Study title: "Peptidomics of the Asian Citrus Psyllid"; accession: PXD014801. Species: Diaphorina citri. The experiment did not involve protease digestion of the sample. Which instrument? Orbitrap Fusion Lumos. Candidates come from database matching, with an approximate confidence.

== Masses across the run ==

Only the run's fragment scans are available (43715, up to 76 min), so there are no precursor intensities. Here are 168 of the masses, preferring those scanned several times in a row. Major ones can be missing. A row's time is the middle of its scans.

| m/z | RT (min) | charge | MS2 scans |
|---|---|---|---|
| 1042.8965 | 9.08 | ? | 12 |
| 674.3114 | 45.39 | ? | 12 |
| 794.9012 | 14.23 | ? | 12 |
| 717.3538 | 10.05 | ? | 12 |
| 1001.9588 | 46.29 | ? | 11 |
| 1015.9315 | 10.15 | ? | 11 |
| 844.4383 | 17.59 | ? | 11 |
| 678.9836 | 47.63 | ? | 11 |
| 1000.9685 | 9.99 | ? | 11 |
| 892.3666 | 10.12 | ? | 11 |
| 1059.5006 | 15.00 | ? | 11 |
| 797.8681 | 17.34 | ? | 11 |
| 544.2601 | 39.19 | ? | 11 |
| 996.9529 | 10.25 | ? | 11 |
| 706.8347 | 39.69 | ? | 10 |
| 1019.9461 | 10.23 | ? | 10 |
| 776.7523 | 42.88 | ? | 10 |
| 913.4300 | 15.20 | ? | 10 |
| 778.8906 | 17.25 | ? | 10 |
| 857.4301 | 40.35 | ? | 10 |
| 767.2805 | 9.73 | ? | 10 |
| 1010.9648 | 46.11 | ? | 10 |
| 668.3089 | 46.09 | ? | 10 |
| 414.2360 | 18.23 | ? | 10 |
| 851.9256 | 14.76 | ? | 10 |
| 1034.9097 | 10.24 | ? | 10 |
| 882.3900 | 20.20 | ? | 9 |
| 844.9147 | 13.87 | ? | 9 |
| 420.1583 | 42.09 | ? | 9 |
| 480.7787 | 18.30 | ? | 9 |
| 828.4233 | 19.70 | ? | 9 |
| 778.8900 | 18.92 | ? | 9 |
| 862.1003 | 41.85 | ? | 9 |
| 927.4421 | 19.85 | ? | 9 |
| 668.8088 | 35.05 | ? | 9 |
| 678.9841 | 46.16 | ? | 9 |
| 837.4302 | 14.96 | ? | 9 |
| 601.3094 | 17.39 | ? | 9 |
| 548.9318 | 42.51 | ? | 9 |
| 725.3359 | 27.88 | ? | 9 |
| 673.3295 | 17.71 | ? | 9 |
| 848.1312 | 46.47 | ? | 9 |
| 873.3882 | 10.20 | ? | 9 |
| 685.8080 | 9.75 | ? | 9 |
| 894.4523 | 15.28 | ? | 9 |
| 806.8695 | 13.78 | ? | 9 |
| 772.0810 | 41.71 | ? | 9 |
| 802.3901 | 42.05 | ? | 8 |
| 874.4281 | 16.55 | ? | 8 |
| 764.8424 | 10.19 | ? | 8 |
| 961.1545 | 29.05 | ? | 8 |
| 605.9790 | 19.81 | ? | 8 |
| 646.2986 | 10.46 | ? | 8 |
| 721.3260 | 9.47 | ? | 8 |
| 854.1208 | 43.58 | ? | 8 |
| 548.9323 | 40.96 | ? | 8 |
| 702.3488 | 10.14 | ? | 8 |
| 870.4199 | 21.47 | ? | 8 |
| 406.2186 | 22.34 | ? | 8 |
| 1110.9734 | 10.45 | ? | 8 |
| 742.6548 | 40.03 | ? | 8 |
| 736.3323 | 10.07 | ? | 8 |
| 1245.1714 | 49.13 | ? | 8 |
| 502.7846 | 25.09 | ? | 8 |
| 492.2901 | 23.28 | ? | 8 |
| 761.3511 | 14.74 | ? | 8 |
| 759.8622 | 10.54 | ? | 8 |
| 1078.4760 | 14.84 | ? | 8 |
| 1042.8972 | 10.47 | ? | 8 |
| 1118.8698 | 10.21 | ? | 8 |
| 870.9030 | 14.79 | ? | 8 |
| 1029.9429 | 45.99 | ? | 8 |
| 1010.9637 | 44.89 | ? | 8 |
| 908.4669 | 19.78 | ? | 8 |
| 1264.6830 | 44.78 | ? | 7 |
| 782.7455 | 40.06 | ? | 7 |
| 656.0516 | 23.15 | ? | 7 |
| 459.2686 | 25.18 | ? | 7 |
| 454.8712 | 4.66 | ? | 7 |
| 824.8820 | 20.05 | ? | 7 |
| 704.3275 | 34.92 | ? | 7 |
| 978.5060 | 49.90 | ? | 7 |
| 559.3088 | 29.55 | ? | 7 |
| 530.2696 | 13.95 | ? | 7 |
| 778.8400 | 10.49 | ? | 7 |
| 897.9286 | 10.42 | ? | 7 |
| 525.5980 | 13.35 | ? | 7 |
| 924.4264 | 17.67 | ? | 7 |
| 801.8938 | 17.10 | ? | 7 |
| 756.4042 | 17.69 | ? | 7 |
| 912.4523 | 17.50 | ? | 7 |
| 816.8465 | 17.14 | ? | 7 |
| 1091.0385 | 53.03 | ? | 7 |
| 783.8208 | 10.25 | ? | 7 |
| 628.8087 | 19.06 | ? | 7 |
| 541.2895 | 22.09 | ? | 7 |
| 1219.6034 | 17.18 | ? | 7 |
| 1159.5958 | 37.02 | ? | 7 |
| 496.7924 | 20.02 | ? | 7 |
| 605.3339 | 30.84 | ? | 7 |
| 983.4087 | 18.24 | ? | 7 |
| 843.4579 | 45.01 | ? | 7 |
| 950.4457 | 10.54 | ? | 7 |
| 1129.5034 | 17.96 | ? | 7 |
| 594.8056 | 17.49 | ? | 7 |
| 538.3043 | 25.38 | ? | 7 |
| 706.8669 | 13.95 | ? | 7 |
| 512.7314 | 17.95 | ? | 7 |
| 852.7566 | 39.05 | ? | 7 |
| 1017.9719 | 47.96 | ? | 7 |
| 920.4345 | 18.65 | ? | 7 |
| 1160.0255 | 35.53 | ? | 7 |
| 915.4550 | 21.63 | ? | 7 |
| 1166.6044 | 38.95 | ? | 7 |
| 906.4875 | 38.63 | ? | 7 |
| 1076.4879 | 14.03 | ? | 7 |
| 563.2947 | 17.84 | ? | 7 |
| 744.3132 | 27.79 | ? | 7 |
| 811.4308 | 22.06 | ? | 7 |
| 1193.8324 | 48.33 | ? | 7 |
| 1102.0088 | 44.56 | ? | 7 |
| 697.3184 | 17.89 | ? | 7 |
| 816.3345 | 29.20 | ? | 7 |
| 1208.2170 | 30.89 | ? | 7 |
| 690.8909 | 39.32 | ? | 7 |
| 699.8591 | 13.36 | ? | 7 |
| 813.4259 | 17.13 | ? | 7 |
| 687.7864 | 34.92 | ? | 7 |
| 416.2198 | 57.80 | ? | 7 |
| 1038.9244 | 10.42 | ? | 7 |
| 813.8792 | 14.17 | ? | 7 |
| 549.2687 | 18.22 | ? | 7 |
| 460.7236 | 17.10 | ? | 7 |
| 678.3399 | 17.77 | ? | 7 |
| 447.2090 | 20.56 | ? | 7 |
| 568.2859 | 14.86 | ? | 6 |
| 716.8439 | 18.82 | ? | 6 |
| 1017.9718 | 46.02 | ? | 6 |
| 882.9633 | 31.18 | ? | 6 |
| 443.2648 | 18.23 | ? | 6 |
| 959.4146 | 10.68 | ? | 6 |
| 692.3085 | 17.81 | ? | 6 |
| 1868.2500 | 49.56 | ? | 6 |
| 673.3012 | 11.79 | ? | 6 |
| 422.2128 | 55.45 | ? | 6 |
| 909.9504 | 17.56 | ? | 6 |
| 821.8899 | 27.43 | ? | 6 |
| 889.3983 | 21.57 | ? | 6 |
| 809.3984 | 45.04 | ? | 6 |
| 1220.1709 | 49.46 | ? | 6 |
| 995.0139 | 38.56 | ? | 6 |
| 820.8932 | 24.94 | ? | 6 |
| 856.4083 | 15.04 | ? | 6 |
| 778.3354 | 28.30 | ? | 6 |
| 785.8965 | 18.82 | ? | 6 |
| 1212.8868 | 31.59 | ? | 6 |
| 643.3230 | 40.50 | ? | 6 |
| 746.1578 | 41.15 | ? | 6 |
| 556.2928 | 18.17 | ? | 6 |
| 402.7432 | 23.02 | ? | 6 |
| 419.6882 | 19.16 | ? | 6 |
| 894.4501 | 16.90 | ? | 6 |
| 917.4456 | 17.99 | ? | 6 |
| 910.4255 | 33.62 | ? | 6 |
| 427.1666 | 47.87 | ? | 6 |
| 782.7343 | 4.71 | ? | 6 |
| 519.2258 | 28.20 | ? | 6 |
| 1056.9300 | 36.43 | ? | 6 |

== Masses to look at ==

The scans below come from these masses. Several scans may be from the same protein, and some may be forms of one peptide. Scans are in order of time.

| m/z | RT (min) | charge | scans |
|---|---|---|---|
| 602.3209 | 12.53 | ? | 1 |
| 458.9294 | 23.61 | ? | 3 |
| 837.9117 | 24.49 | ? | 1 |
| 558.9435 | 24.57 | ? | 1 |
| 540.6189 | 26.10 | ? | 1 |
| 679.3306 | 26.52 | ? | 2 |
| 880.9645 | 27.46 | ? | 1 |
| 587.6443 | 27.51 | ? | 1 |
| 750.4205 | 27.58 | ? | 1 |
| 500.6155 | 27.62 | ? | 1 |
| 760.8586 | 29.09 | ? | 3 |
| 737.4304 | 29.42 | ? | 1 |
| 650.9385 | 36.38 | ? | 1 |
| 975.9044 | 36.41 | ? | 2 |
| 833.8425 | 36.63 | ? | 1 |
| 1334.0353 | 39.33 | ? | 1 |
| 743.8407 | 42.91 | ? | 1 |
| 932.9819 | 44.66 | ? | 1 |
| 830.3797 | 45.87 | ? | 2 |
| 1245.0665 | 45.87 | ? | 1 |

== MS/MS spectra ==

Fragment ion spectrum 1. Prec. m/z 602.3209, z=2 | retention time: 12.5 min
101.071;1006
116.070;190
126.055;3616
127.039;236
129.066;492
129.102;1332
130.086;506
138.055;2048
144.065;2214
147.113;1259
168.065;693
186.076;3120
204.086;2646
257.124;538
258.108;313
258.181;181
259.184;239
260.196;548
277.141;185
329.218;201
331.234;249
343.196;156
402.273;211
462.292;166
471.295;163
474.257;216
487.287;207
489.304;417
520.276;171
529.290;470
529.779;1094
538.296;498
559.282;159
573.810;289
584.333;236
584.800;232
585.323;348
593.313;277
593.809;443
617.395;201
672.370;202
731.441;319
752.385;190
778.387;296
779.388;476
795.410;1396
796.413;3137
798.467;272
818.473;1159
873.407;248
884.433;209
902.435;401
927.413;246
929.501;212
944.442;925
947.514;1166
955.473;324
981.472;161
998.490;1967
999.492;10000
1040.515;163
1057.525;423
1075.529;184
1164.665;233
Likeliest peptide: GAQESNKSAAIK (firm)
Protein: Calcium/calmodulin-dependent protein kinase type 1-like (LOC103508598, A0A3Q0IRS2)
Fragment annotation:
129.10  y1-H2O
147.11  y1
947.51  y9
818.47  y8
529.78  y10-NH3^2
101.07  a2
944.44  b10
260.20  y2
257.12  b3
130.09  y1-NH3
538.30  y10^2
129.07  b2
529.29  y10-H2O^2
593.81  parent-NH3^2
1057.53  b11
489.30  y5
731.44  y7
573.81  y11^2
593.31  parent-H2O^2
331.23  y3
873.41  b9
927.41  b10-NH3
474.26  y9^2
929.50  y9-H2O
402.27  y4
617.40  y6
471.30  y5-H2O
343.20  internal SAAI

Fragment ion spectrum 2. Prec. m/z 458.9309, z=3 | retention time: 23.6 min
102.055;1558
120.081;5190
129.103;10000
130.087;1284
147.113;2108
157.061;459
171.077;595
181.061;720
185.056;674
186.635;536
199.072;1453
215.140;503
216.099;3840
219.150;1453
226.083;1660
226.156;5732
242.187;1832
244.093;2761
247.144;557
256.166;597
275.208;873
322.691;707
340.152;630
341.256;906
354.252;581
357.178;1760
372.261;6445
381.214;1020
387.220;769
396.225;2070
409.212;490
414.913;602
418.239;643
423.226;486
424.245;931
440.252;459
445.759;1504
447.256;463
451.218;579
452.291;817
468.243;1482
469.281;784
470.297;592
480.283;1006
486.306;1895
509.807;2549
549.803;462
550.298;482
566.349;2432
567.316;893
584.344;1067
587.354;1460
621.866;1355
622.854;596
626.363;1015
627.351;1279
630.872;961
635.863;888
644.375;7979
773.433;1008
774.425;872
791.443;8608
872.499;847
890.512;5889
Likeliest peptide: NELKVFGTNPKK (firm)
Protein: Probable 4-coumarate--CoA ligase 1 (LOC103505627, A0A3Q0IPY3)
Fragment annotation:
129.10  y1-H2O
791.44  y7
644.38  y6
372.26  y3
890.51  y8
226.16  internal PK
120.08  imm F
216.10  a2
244.09  b2
509.81  y9^2
566.35  y10^2
147.11  y1
396.23  y7^2
486.31  y4
242.19  internal LK
357.18  b3
226.08  b2-H2O
102.06  imm E
445.76  y8^2
468.24  b4-NH3
587.35  y5
219.15  internal VF-CO
621.87  y11-H2O^2
130.09  y1-NH3
627.35  y6-NH3
584.34  b5
626.36  y6-H2O
773.43  y7-H2O
630.87  y11^2
341.26  internal LKV
567.32  b5-NH3
275.21  y2
872.50  y8-H2O
469.28  y4-NH3
387.22  y7-H2O^2
322.69  y6^2
340.15  b3-NH3
470.30  internal ELKV
354.25  y3-H2O
247.14  internal VF
186.64  y3^2

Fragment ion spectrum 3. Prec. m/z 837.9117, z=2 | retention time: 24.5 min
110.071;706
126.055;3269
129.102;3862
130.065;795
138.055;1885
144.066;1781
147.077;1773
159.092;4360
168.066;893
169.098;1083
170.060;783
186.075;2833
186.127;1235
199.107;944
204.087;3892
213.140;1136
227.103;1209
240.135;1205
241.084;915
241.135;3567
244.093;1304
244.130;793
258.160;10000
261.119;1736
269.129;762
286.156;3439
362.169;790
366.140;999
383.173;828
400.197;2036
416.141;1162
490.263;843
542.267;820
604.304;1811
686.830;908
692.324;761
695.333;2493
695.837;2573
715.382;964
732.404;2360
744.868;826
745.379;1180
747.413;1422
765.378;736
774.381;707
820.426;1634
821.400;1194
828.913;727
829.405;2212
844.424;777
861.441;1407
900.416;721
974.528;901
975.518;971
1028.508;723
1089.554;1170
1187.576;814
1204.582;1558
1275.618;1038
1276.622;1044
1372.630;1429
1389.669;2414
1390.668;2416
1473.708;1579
Likeliest peptide: WVNADDLEKNKTNQ (firm)
Protein: NADH dehydrogenase [ubiquinone] 1 alpha subcomplex subunit 11 (LOC103506691, A0A1S3CWM4)
Fragment annotation:
258.16  a2
159.09  imm W
286.16  b2
695.84  y12^2 isotope
695.33  y12^2
1390.67  y12 isotope
1389.67  y12
732.40  y6
829.41  parent-NH3^2
400.20  b3
604.30  y5
147.08  y1
261.12  y2
1204.58  y10
1372.63  y12-NH3
861.44  y7
244.09  y2-NH3
1089.55  y9
416.14  internal NADD
1276.62  y11 isotope
1275.62  y11
715.38  y6-NH3
686.83  y12-NH3^2
974.53  y8
490.26  y4
383.17  b3-NH3
744.87  y13^2
362.17  y3
844.42  y7-NH3
828.91  parent-H2O^2

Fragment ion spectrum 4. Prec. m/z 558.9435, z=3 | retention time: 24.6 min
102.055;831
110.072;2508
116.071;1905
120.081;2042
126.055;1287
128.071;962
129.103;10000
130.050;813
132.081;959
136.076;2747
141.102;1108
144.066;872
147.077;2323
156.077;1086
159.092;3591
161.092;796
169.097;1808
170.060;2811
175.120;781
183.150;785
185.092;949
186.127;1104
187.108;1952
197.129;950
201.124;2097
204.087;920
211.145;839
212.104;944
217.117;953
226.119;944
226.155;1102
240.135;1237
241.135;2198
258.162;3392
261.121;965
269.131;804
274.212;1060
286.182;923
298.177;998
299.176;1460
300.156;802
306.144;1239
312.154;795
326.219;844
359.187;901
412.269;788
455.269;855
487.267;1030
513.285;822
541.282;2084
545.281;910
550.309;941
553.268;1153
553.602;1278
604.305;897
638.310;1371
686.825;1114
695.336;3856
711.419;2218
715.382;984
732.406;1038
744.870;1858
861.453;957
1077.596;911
Same neutral mass as scan 3, in a different charge state and at about the same time. The peaks in common include that scan's y1, y2, y5, y6, y7, y12^2 and y13^2.
Likeliest peptide: WVNADDLEKNKTNQ (firm)
Protein: NADH dehydrogenase [ubiquinone] 1 alpha subcomplex subunit 11 (LOC103506691, A0A1S3CWM4)
Fragment annotation:
695.34  y12^2
159.09  imm W
258.16  a2
147.08  y1
744.87  y13^2
638.31  y11^2
553.60  parent-NH3^3 isotope
553.27  parent-NH3^3
686.83  y12-NH3^2
732.41  y6
715.38  y6-NH3
261.12  y2
861.45  y7
545.28  y9^2
604.31  y5
102.06  imm E
130.05  y1-NH3

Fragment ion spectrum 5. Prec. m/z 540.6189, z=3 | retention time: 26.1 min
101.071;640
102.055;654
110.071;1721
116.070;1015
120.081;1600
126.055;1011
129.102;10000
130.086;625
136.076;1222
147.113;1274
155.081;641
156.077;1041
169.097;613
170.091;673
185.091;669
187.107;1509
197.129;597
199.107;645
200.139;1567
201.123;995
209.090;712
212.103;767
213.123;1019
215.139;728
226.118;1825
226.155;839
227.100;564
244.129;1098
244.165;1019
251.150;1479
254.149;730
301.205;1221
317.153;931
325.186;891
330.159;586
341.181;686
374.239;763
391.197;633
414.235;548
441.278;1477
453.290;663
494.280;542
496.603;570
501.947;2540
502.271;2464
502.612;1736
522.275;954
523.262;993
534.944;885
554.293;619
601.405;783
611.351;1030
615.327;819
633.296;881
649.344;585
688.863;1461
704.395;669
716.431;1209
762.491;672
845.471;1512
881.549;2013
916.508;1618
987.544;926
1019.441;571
Likeliest peptide: DKFNQAAEDVKNLK (firm)
Protein: Acyl-CoA-binding protein homolog 1 isoform X1 (LOC108253865, A0A1S4EPH8)
Fragment annotation:
129.10  y1-H2O
502.27  y13^3
226.12  b2-H2O
916.51  y8
120.08  imm F
845.47  y7
688.86  y12^2
147.11  y1
301.21  y5^2
716.43  y6
244.13  b2
317.15  b5^2
987.54  y9
534.94  parent-NH3^3
633.30  b5
615.33  y11^2
601.41  y5
374.24  y3
102.06  imm E
101.07  imm Q
391.20  b3
130.09  y1-NH3
1019.44  b9
227.10  b2-NH3
414.24  y7-H2O^2
494.28  y9^2

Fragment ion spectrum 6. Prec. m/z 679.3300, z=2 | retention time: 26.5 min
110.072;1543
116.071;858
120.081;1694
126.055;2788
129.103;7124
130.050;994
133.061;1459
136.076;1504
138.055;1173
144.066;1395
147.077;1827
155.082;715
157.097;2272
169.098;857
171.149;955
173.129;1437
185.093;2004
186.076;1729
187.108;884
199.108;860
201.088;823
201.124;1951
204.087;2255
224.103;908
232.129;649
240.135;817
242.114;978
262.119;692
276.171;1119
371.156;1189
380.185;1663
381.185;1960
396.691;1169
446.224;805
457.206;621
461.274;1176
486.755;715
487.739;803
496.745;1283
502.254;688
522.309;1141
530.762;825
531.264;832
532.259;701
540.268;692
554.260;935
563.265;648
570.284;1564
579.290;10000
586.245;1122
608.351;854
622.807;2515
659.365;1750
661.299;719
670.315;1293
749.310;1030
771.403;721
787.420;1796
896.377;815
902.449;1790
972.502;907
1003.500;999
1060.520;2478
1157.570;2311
Likeliest peptide: [Acetyl]-ASPGTDQHRVTF (firm)
Protein: Protein YIPF (LOC103524890, A0A1S3DW81)
Fragment annotation:
579.29  y10^2
622.81  y11^2
1060.52  y9
1157.57  y10
787.42  y6
902.45  y7
659.37  y5
120.08  imm F
570.28  y10-H2O^2
110.07  imm H
670.32  parent-H2O^2
371.16  internal PGTD
522.31  y4
1003.50  y8
531.26  y9^2 isotope
530.76  y9^2
201.09  b2
502.25  y8^2
Probably mixed in: PSGSQEYFKTVN, charge 2, m/z 678.83; its peaks: y1 133.06, b2 185.09, y2 232.13, b3 242.11, b5 457.21, y4 461.27, b6 586.25, b7 749.31, y6 771.40, b8 896.38

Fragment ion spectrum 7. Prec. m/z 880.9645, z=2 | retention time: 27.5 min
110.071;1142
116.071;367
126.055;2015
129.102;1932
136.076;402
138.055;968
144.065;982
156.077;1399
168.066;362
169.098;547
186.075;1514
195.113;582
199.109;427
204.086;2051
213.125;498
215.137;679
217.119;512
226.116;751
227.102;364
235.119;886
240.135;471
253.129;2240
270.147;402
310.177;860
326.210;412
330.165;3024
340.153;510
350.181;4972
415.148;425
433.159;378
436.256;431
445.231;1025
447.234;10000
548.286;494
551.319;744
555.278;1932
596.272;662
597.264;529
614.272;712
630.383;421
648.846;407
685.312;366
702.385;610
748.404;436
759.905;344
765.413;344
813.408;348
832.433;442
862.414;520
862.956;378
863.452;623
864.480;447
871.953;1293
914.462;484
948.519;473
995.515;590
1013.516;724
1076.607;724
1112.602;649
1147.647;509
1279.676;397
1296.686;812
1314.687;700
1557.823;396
Likeliest peptide: ELDANAAKTVVTTPPPH (firm)
Protein: LIM domain and actin-binding protein 1 (LOC103513156, A0A3Q0J699)
Fragment annotation:
447.23  y4
350.18  y3
330.17  a3
253.13  y2
156.08  y1
871.95  parent-H2O^2
110.07  imm H
235.12  y2-H2O
1296.69  b13-H2O
1013.52  b10
1076.61  y10
614.27  b6
1314.69  b13
215.14  a2
596.27  b6-H2O
1112.60  b11
702.39  y14^2
995.52  b10-H2O
195.11  internal PP
340.15  b3-H2O
1147.65  y11
548.29  y5
914.46  b9
948.52  y9
748.40  y7
199.11  internal TP
648.85  b13-H2O^2
685.31  b7
813.41  b8
759.91  y15^2

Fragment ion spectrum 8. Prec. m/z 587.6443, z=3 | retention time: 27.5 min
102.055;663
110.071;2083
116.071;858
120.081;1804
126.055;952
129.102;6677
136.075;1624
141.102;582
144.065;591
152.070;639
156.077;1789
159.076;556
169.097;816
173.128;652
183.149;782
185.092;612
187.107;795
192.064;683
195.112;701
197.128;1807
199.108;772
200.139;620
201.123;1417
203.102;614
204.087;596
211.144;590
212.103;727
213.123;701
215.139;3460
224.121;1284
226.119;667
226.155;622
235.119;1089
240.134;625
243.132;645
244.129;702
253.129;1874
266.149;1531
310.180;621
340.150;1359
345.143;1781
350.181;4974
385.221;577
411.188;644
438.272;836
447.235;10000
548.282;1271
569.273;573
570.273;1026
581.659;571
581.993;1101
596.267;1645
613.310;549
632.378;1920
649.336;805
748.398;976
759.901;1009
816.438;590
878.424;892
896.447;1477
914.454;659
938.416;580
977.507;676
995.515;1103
The same neutral mass as scan 7, in a different charge state and at about the same time. Shared peaks include that scan's b9, y1, y2, y3, y4, y5, y7 and y15^2.
Likeliest peptide: ELDANAAKTVVTTPPPH (firm)
Protein: LIM domain and actin-binding protein 1 (LOC103513156, A0A3Q0J699)
Fragment annotation:
447.24  y4
350.18  y3
215.14  a2
110.07  imm H
253.13  y2
156.08  y1
596.27  b6-H2O
896.45  b9-H2O
201.12  internal TV
340.15  b3-H2O
224.12  y4^2
548.28  y5
995.52  b10-H2O
235.12  y2-H2O
759.90  y15^2
748.40  y7
649.34  y6
199.11  internal TP
195.11  internal PP
102.06  a1
914.45  b9
173.13  internal TV-CO
243.13  b2
411.19  b4-H2O
200.14  internal AK
203.10  internal TT
185.09  internal TT-H2O
816.44  y16^2
385.22  internal NAAK

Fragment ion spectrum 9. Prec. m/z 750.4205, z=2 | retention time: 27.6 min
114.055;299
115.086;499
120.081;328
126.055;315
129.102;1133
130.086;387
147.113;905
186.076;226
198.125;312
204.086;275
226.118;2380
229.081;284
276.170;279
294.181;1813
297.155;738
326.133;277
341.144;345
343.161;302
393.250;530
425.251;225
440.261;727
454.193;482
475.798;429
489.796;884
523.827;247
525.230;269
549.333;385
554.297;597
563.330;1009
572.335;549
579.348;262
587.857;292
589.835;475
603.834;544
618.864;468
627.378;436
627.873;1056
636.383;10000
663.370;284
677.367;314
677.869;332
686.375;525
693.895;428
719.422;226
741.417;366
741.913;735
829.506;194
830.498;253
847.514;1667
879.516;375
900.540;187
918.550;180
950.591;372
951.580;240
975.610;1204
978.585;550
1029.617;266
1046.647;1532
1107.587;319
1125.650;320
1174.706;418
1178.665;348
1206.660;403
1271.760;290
Likeliest peptide: [Acetyl]-ADPQAKGRLQVFK (firm)
Protein: Importin subunit alpha (LOC103511808, A0A1S3D5E1)
Fragment annotation:
636.38  y11^2
226.12  internal PQ
294.18  y2
847.51  y7
1046.65  y9
975.61  y8
129.10  y1-H2O
627.87  y11-NH3^2
147.11  y1
297.16  internal PQA
741.91  parent-NH3^2
554.30  b10^2
603.83  b11^2
393.25  y3
454.19  b4
693.90  y12^2
1174.71  y10
1206.66  b11
130.09  y1-NH3
741.42  parent-H2O^2
1178.67  a11
341.14  internal DPQ
677.87  b12^2 isotope
120.08  imm F
1107.59  b10
677.37  b12^2
198.13  internal PQ-CO
114.06  b1
587.86  y10^2
1271.76  y11
229.08  b2
276.17  y2-H2O
326.13  b3
525.23  b5
1029.62  y9-NH3
579.35  y10-NH3^2
523.83  y9^2
425.25  internal PQAK

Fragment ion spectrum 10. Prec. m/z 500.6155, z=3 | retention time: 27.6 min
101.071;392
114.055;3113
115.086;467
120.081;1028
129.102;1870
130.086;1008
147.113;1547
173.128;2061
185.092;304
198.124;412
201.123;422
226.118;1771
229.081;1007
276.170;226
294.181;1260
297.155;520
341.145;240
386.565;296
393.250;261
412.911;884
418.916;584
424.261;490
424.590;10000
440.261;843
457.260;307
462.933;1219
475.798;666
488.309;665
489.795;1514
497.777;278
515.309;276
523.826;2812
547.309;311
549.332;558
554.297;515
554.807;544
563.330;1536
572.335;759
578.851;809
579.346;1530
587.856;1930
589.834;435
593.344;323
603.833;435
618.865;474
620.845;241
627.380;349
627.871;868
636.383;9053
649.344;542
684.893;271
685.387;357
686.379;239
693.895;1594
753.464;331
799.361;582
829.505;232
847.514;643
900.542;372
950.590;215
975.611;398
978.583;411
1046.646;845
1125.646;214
The same neutral mass as scan 9, at another charge and at about the same time. Recurring here: scan 9's y3, y7, y8, y9, y9^2, y10^2, y11^2 and y12^2.
Likeliest peptide: [Acetyl]-ADPQAKGRLQVFK (firm)
Protein: Importin subunit alpha (LOC103511808, A0A1S3D5E1)
Fragment annotation:
424.59  y11^3
636.38  y11^2
114.06  b1
523.83  y9^2
587.86  y10^2
129.10  y1-H2O
226.12  internal PQ
693.90  y12^2
147.11  y1
579.35  y10-NH3^2
294.18  y2
462.93  y12^3
120.08  imm F
130.09  y1-NH3
229.08  b2
627.87  y11-NH3^2
1046.65  y9
488.31  y8^2
847.51  y7
297.16  internal PQA
554.30  b10^2
424.26  y7^2
603.83  b11^2
198.12  internal PQ-CO
975.61  y8
101.07  imm Q
685.39  y12-NH3^2
515.31  y9-NH3^2
684.89  y12-H2O^2
393.25  y3
341.15  internal DPQ
276.17  y2-H2O

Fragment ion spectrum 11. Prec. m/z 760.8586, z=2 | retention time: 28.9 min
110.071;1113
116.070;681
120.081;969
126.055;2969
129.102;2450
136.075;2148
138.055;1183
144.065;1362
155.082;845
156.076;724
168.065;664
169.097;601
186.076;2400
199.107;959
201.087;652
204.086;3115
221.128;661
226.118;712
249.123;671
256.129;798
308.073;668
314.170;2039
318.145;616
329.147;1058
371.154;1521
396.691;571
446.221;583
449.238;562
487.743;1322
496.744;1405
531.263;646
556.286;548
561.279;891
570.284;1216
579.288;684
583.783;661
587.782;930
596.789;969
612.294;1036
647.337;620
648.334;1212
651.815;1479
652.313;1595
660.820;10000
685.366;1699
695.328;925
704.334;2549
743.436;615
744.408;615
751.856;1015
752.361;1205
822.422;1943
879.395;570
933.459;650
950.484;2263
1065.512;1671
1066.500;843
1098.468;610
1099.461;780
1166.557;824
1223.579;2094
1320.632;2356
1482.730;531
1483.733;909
Against scan 6, the neutral mass is about 163.06 Da heavier. Recurring here: that scan's b2. Moved by the same mass: that scan's y4 to 685.37 (y5 here), y5 to 822.42 (y6 here), y6 to 950.48 (y7 here), y7 to 1065.51 (y8 here), y8 to 1166.56 (y9 here).
Likeliest peptide: [Acetyl]-ASPGTDQHRVTFY (firm)
Protein: Protein YIPF (LOC103524890, A0A1S3DW81)
Fragment annotation:
660.82  y11^2
704.33  y12^2
1320.63  y11
950.48  y7
136.08  imm Y
1223.58  y10
822.42  y6
685.37  y5
1065.51  y8
652.31  y11-H2O^2 isotope
371.15  internal PGTD
651.82  y11-H2O^2
752.36  parent-H2O^2 isotope
110.07  imm H
329.15  y2
612.29  y10^2
751.86  parent-H2O^2
120.08  imm F
596.79  b11^2
587.78  b11-H2O^2
695.33  y12-H2O^2
155.08  internal PG
1166.56  y9
256.13  internal PGT
249.12  internal TF
221.13  internal TF-CO
583.78  y9^2
201.09  b2
933.46  y7-NH3

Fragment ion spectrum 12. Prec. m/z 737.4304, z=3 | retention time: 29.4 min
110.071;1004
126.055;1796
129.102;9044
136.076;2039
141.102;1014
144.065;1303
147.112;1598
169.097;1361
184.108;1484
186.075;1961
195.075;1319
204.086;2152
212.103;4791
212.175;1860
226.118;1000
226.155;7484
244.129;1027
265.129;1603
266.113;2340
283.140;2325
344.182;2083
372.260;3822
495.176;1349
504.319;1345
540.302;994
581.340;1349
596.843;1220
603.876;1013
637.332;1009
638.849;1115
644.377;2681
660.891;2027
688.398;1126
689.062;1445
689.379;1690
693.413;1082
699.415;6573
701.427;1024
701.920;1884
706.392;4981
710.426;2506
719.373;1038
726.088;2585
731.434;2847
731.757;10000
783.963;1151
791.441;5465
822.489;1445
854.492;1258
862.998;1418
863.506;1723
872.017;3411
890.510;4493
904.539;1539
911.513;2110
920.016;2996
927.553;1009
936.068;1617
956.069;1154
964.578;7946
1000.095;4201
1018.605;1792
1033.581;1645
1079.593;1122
Compared with scan 2, this peptide measures about 835.50 Da heavier. The peaks in common include that scan's y1, y3, y6, y7 and y8. Shifted by that mass: that scan's b2 to 1079.59 (b10 here).
Likeliest peptide: NPAGKVLRNELKVFGTNPKK (firm)
Protein: Probable 4-coumarate--CoA ligase 1 (LOC103505627, A0A3Q0IPY3)
Fragment annotation:
731.76  parent-NH3^3
129.10  y1-H2O
964.58  y17^2
226.16  internal PK
699.42  y19^3
791.44  y7
212.10  b2
890.51  y8
1000.10  y18^2
372.26  y3
872.02  y15^2
920.02  b17^2
731.43  parent-H2O^3
644.38  y6
710.43  b13^2
266.11  b3-NH3
283.14  b3
660.89  b12^2
1018.61  y9
863.51  y15-NH3^2
936.07  y16^2
265.13  b3-H2O
147.11  y1
184.11  a2
822.49  y14^2
863.00  b16^2
169.10  internal PA
195.08  b2-NH3
596.84  b11^2
956.07  y17-NH3^2
783.96  b14^2
1079.59  b10
701.43  b13-H2O^2
141.10  internal PA-CO
927.55  y16-NH3^2
226.12  b5-NH3^2
540.30  b10^2

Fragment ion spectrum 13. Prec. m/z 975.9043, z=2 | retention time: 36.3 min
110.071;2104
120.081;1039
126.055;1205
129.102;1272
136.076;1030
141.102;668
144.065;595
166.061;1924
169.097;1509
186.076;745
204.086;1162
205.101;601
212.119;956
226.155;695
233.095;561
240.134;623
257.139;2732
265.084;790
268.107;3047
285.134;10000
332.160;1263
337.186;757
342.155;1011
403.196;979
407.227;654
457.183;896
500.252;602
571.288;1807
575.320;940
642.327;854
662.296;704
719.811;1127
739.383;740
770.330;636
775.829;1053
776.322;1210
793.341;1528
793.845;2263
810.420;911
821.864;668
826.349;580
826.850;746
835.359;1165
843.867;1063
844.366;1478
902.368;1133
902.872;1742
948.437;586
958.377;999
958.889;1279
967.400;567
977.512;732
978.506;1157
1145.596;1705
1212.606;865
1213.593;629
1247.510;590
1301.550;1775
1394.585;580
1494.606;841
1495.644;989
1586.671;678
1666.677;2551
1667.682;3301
Likeliest peptide: FHGDTFSRGFGNFDTMD (firm)
Protein: Uncharacterized protein LOC103514327 (LOC103514327, A0A1S3DB91)
Fragment annotation:
285.13  b2
1667.68  y15 isotope
257.14  a2
1666.68  y15
793.85  b14^2 isotope
110.07  imm H
902.87  y16^2 isotope
793.34  b14^2
844.37  b15^2 isotope
835.36  b15-NH3^2
902.37  y16^2
843.87  b15^2
120.08  imm F
342.16  b3
457.18  b4
265.08  y2
662.30  b12^2
948.44  b8
967.40  parent-NH3^2

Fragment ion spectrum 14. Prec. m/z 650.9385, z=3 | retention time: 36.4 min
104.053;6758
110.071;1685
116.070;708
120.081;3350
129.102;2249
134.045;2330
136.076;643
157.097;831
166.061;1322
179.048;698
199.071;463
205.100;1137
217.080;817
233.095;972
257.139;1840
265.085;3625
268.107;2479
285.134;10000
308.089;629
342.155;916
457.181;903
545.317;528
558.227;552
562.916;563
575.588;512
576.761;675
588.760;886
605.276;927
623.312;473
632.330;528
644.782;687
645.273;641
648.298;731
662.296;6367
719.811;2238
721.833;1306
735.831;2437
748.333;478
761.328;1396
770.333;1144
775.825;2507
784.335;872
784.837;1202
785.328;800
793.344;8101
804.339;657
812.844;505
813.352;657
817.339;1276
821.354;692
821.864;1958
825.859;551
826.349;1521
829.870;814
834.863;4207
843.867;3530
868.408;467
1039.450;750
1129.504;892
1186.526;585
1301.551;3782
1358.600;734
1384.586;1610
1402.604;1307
The same neutral mass as scan 13, at another charge and at about the same time. Recurring here: scan 13's b2, b3, b4, b12^2, b14^2, b15^2 and y2.
Likeliest peptide: FHGDTFSRGFGNFDTMD (firm)
Protein: Uncharacterized protein LOC103514327 (LOC103514327, A0A1S3DB91)
Fragment annotation:
285.13  b2
793.34  b14^2
104.05  imm M
662.30  b12^2
834.86  b15-H2O^2
265.09  y2
843.87  b15^2
120.08  imm F
735.83  b13^2
134.05  y1
257.14  a2
110.07  imm H
784.84  b14-NH3^2
205.10  internal TM-CO
233.10  internal TM
605.28  b11^2
342.16  b3
457.18  b4
784.34  b14-H2O^2
217.08  internal DT
576.76  b10^2
558.23  b5
199.07  internal DT-H2O

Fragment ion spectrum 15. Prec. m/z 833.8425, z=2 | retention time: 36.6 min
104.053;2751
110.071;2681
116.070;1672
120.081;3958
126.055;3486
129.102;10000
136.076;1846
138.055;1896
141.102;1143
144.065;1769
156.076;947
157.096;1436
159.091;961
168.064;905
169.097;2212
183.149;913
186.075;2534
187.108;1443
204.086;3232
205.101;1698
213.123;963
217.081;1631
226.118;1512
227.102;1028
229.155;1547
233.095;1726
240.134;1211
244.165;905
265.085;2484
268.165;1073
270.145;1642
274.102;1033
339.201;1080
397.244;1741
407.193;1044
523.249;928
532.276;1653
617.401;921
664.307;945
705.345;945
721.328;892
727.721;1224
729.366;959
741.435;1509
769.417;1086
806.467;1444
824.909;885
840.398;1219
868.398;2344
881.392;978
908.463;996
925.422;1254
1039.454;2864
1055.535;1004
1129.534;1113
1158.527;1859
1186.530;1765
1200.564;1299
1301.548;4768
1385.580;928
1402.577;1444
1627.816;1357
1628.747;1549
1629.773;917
Likeliest peptide: GDTFSRGFGNFDTMD (firm)
Protein: Uncharacterized protein LOC103514327 (LOC103514327, A0A1S3DB91)
Fragment annotation:
1301.55  b12
120.08  imm F
1039.45  b10
104.05  imm M
265.09  y2
868.40  b8
1158.53  a11
1186.53  b11
1402.58  b13
925.42  b9
840.40  a8
274.10  b3
664.31  b6
1385.58  b13-NH3
721.33  b7

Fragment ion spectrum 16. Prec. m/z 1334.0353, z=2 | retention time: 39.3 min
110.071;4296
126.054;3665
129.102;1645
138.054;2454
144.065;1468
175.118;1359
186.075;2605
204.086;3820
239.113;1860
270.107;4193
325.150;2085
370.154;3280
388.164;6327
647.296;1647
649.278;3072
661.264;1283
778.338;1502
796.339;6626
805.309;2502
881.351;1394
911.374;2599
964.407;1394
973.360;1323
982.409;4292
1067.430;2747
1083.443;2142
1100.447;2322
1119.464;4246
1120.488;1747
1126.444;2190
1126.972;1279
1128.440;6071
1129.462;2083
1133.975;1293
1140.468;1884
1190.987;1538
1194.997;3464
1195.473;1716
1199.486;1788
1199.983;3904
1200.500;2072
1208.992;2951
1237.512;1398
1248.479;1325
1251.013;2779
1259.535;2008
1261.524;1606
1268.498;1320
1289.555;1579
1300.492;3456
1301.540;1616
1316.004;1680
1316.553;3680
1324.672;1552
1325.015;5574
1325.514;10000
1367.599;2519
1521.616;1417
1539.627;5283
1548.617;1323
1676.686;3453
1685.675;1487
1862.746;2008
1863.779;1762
Likeliest peptide: GPDMTSTDWHGDTFHADFGGFHTM (firm)
Protein: Uncharacterized protein LOC103514327 (LOC103514327, A0A1S3DB91)
Fragment annotation:
1325.51  parent-NH3^2
796.34  y7
388.16  y3
1128.44  b10
1325.02  parent-H2O^2
1539.63  y14
110.07  imm H
982.41  y9
1119.46  y10
270.11  b3
1199.98  b22-H2O^2
1300.49  b12
1676.69  y15
370.15  y3-H2O
649.28  y6
1208.99  b22^2
911.37  y8
1367.60  y12
805.31  b8
1100.45  a10
1083.44  y19^2
1259.54  b23^2
1862.75  y16
1140.47  b21^2
239.11  internal HT
1199.49  y21^2
778.34  y7-H2O
1685.68  b15
1521.62  y14-H2O
964.41  y9-H2O
973.36  b9-H2O
1548.62  b14
1133.98  y20^2

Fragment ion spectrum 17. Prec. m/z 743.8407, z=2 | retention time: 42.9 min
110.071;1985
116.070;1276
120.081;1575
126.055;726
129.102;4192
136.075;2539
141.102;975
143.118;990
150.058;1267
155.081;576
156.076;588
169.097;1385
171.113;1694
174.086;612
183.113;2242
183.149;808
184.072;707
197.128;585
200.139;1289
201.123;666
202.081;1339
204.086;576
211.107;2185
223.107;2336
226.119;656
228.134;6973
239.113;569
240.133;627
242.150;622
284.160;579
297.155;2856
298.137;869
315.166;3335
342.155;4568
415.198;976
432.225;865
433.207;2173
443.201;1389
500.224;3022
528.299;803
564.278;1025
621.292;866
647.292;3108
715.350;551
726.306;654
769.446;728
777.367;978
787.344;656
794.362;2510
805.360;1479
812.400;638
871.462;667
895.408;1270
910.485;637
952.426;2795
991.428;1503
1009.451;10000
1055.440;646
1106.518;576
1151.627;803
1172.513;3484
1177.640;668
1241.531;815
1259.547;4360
Likeliest peptide: LNSYGGTFFGTHW (firm)
Protein: Uncharacterized protein LOC103512374 (LOC103512376, A0A1S4EFQ3)
Fragment annotation:
1009.45  y9
228.13  b2
342.16  y2
1259.55  y11
1172.51  y10
315.17  b3
647.29  y5
500.22  y4
297.16  b3-H2O
952.43  y8
136.08  imm Y
794.36  y6
211.11  b2-NH3
110.07  imm H
120.08  imm F
443.20  y3
202.08  internal NS
200.14  a2
895.41  y7
298.14  b3-NH3
1241.53  y11-H2O
184.07  internal NS-H2O
174.09  internal NS-CO
239.11  internal TH

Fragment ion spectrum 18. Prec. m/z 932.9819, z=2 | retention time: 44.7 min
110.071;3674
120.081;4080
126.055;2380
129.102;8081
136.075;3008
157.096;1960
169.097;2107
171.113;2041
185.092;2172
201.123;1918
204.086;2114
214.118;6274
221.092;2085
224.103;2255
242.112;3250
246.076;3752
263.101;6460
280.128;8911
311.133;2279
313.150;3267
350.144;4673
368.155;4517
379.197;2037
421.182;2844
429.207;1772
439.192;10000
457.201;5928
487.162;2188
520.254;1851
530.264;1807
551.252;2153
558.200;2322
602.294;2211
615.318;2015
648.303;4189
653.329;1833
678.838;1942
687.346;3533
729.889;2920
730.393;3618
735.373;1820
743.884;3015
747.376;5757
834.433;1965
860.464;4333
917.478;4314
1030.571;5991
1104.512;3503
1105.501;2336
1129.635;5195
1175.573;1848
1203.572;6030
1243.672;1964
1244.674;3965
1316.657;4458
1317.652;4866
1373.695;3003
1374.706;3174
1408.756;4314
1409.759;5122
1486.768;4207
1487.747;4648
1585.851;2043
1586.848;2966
Likeliest peptide: SGPSGAPVGEHQVLGLVNF (firm)
Protein: Chorion class high-cysteine HCB protein 13-like (LOC103507681, A0A1S3CYF9)
Fragment annotation:
439.19  b6-H2O
280.13  y2
129.10  internal VG-CO
263.10  y2-NH3
214.12  a3
1203.57  b13
457.20  b6
1409.76  y13 isotope
1317.65  b14 isotope
368.16  b5-H2O
1316.66  b14
1408.76  y13
1486.77  b16
120.08  imm F
110.07  imm H
687.35  b15^2
1104.51  b12
313.15  internal PSGA
242.11  b3
1374.71  b15 isotope
743.88  b16^2
1373.70  b15
1586.85  b17 isotope
311.13  b4-H2O
224.10  b3-H2O
602.29  b13^2
185.09  internal PS
169.10  internal AP
1585.85  b17
171.11  internal LG
379.20  y3
157.10  internal VG
678.84  b15-NH3^2
520.25  internal PVGEH
1175.57  a13
653.33  b8
735.37  b16-NH3^2
429.21  a6

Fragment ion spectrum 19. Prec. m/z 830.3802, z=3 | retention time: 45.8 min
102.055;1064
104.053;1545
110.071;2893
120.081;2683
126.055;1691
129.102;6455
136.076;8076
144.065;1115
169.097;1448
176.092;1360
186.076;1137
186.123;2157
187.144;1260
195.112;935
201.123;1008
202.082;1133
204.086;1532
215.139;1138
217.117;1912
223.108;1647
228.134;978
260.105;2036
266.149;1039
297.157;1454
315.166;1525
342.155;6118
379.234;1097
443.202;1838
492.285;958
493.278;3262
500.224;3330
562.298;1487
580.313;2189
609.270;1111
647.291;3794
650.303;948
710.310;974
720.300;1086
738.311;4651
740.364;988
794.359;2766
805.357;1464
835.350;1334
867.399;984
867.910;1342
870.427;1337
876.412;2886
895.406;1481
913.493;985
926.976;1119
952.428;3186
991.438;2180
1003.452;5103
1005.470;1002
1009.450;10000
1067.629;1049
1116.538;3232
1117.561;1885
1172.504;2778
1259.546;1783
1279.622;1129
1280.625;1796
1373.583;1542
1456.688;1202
Relative to scan 17, the neutral mass is about 1002.45 Da heavier. Shared peaks include that scan's y4, y5, y6, y7, y8, y9, y10 and y11.
Likeliest peptide: GKEYMEPPALNSYGGTFFGTHW (firm)
Protein: Uncharacterized protein LOC103512374 (LOC103512376, A0A1S4EFQ3)
Fragment annotation:
1009.45  y9
136.08  imm Y
342.16  y2
1003.45  b9
738.31  b6
647.29  y5
500.22  y4
493.28  internal PPALN
1116.54  b10
952.43  y8
110.07  imm H
876.41  y16^2
1172.50  y10
794.36  y6
120.08  imm F
991.44  y9-H2O
186.12  b2
443.20  y3
1259.55  y11
104.05  imm M
1373.58  y12
315.17  b3
895.41  y7
297.16  b3-H2O
169.10  b2-NH3
202.08  internal NS
609.27  b5
379.23  internal PPAL
720.30  b6-H2O
102.06  imm E
266.15  internal PPA
867.40  y16-H2O^2
228.13  internal LN
650.30  b12-H2O^2
195.11  internal PP

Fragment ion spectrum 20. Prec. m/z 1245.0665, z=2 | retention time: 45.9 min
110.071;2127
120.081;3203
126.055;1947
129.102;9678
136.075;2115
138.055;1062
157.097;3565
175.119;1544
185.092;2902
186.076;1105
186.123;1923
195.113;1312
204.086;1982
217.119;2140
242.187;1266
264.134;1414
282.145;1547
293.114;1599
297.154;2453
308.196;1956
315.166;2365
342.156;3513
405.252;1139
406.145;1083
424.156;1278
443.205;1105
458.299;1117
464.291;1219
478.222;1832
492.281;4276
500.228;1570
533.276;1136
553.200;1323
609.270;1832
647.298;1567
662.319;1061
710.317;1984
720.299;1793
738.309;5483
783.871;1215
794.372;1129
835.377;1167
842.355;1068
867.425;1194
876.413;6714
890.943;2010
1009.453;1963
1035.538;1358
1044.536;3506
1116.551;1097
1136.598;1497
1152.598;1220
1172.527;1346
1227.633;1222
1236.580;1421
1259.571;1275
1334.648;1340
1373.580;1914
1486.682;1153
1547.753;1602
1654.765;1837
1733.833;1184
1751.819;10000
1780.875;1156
The same neutral mass as scan 19, at another charge and at about the same time. Shared peaks include scan 19's y4, y5, y6, y9, y10, y11, y12 and y16^2.
Likeliest peptide: GKEYMEPPALNSYGGTFFGTHW (firm)
Protein: Uncharacterized protein LOC103512374 (LOC103512376, A0A1S4EFQ3)
Fragment annotation:
1751.82  y16
876.41  y16^2
738.31  b6
342.16  y2
120.08  imm F
297.15  b3-H2O
315.17  b3
110.07  imm H
136.08  imm Y
710.32  a6
1009.45  y9
186.12  b2
1373.58  y12
1654.77  y15
478.22  b4
609.27  b5
720.30  b6-H2O
293.11  internal EY
500.23  y4
647.30  y5
1172.53  y10
553.20  internal EYME
195.11  internal PP
424.16  internal EYM
1259.57  y11
1733.83  y16-H2O
835.38  b7
1486.68  y13
794.37  y6
443.21  y3
1116.55  b10
406.15  internal EYM-H2O

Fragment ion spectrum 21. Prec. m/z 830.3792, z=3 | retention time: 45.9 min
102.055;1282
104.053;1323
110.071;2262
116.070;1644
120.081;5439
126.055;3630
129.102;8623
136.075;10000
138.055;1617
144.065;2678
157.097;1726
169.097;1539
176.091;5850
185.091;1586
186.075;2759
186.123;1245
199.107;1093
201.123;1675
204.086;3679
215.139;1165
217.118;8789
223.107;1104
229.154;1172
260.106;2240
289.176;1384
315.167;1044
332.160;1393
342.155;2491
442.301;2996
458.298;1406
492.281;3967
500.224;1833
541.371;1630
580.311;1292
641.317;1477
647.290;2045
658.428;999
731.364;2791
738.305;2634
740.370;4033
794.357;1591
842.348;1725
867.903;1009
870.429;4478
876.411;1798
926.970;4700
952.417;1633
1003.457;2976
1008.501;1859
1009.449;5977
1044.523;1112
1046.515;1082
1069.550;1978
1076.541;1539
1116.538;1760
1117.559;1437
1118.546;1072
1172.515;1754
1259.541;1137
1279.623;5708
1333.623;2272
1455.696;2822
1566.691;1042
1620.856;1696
Same neutral mass as scan 20, at another charge and at about the same time. Shared peaks include scan 20's b10, y2, y4, y5, y6, y9, y10 and y16^2.
Likeliest peptide: GKEYMEPPALNSYGGTFFGTHW (firm)
Protein: Uncharacterized protein LOC103512374 (LOC103512376, A0A1S4EFQ3)
Fragment annotation:
136.08  imm Y
1009.45  y9
120.08  imm F
1003.46  b9
738.31  b6
342.16  y2
110.07  imm H
647.29  y5
500.22  y4
876.41  y16^2
1116.54  b10
1172.52  y10
952.42  y8
794.36  y6
169.10  b2-NH3
104.05  imm M
580.31  internal PPALNS
102.06  imm E
186.12  b2
1259.54  y11
315.17  b3
867.90  y16-NH3^2

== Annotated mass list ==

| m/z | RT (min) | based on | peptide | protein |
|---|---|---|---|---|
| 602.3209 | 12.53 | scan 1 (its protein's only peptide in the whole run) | GAQESNKSAAIK | Calcium/calmodulin-dependent protein kinase type 1-like (A0A3Q0IRS2) (rests on one peptide) |
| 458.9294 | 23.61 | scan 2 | NELKVFGTNPKK | Probable 4-coumarate--CoA ligase 1 (A0A3Q0IPY3) |
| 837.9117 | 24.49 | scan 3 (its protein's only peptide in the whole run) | WVNADDLEKNKTNQ | NADH dehydrogenase [ubiquinone] 1 alpha subcomplex subunit 11 (A0A1S3CWM4) (rests on one peptide) |
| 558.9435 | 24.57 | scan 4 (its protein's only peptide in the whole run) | WVNADDLEKNKTNQ | NADH dehydrogenase [ubiquinone] 1 alpha subcomplex subunit 11 (A0A1S3CWM4) (rests on one peptide) |
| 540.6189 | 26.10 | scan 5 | DKFNQAAEDVKNLK | Acyl-CoA-binding protein homolog 1 isoform X1 (A0A1S4EPH8) |
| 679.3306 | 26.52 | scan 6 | [Acetyl]-ASPGTDQHRVTF | Protein YIPF (A0A1S3DW81) |
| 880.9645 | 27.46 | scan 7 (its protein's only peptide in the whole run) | ELDANAAKTVVTTPPPH | LIM domain and actin-binding protein 1 (A0A3Q0J699) (rests on one peptide) |
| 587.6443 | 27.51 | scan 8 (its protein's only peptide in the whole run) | ELDANAAKTVVTTPPPH | LIM domain and actin-binding protein 1 (A0A3Q0J699) (rests on one peptide) |
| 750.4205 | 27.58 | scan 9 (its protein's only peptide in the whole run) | [Acetyl]-ADPQAKGRLQVFK | Importin subunit alpha (A0A1S3D5E1) (rests on one peptide) |
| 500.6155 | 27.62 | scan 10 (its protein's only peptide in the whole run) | [Acetyl]-ADPQAKGRLQVFK | Importin subunit alpha (A0A1S3D5E1) (rests on one peptide) |
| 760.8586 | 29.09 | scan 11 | [Acetyl]-ASPGTDQHRVTFY | Protein YIPF (A0A1S3DW81) |
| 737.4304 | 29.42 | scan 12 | NPAGKVLRNELKVFGTNPKK | Probable 4-coumarate--CoA ligase 1 (A0A3Q0IPY3) |
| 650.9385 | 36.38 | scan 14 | FHGDTFSRGFGNFDTMD | Uncharacterized protein LOC103514327 (A0A1S3DB91) |
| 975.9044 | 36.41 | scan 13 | FHGDTFSRGFGNFDTMD | Uncharacterized protein LOC103514327 (A0A1S3DB91) |
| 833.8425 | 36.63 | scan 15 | GDTFSRGFGNFDTMD | Uncharacterized protein LOC103514327 (A0A1S3DB91) |
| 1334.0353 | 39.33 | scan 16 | GPDMTSTDWHGDTFHADFGGFHTM | Uncharacterized protein LOC103514327 (A0A1S3DB91) |
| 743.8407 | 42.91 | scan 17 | LNSYGGTFFGTHW | Uncharacterized protein LOC103512374 (A0A1S4EFQ3) |
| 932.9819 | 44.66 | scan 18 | SGPSGAPVGEHQVLGLVNF | Chorion class high-cysteine HCB protein 13-like (A0A1S3CYF9) |
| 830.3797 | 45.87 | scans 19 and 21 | GKEYMEPPALNSYGGTFFGTHW | Uncharacterized protein LOC103512374 (A0A1S4EFQ3) |
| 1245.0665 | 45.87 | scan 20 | GKEYMEPPALNSYGGTFFGTHW | Uncharacterized protein LOC103512374 (A0A1S4EFQ3) |

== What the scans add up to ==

- Scans 2 and 12: 2 peptides of Probable 4-coumarate--CoA ligase 1 (LOC103505627, A0A3Q0IPY3). These scans cover residues 427-446 of its 446 residues.
- Scans 6 and 11: 2 peptides of Protein YIPF (LOC103524890, A0A1S3DW81). These scans cover residues 2-14 of its 226 residues.
- Scans 13, 14, 15 and 16: 3 peptides of Uncharacterized protein LOC103514327 (LOC103514327, A0A1S3DB91). These scans cover residues 314-330 and 565-588 of its 589 residues.
- Scans 17, 19, 20 and 21: 2 peptides of Uncharacterized protein LOC103512374 (LOC103512376, A0A1S4EFQ3). These scans cover residues 88-109 of its 109 residues.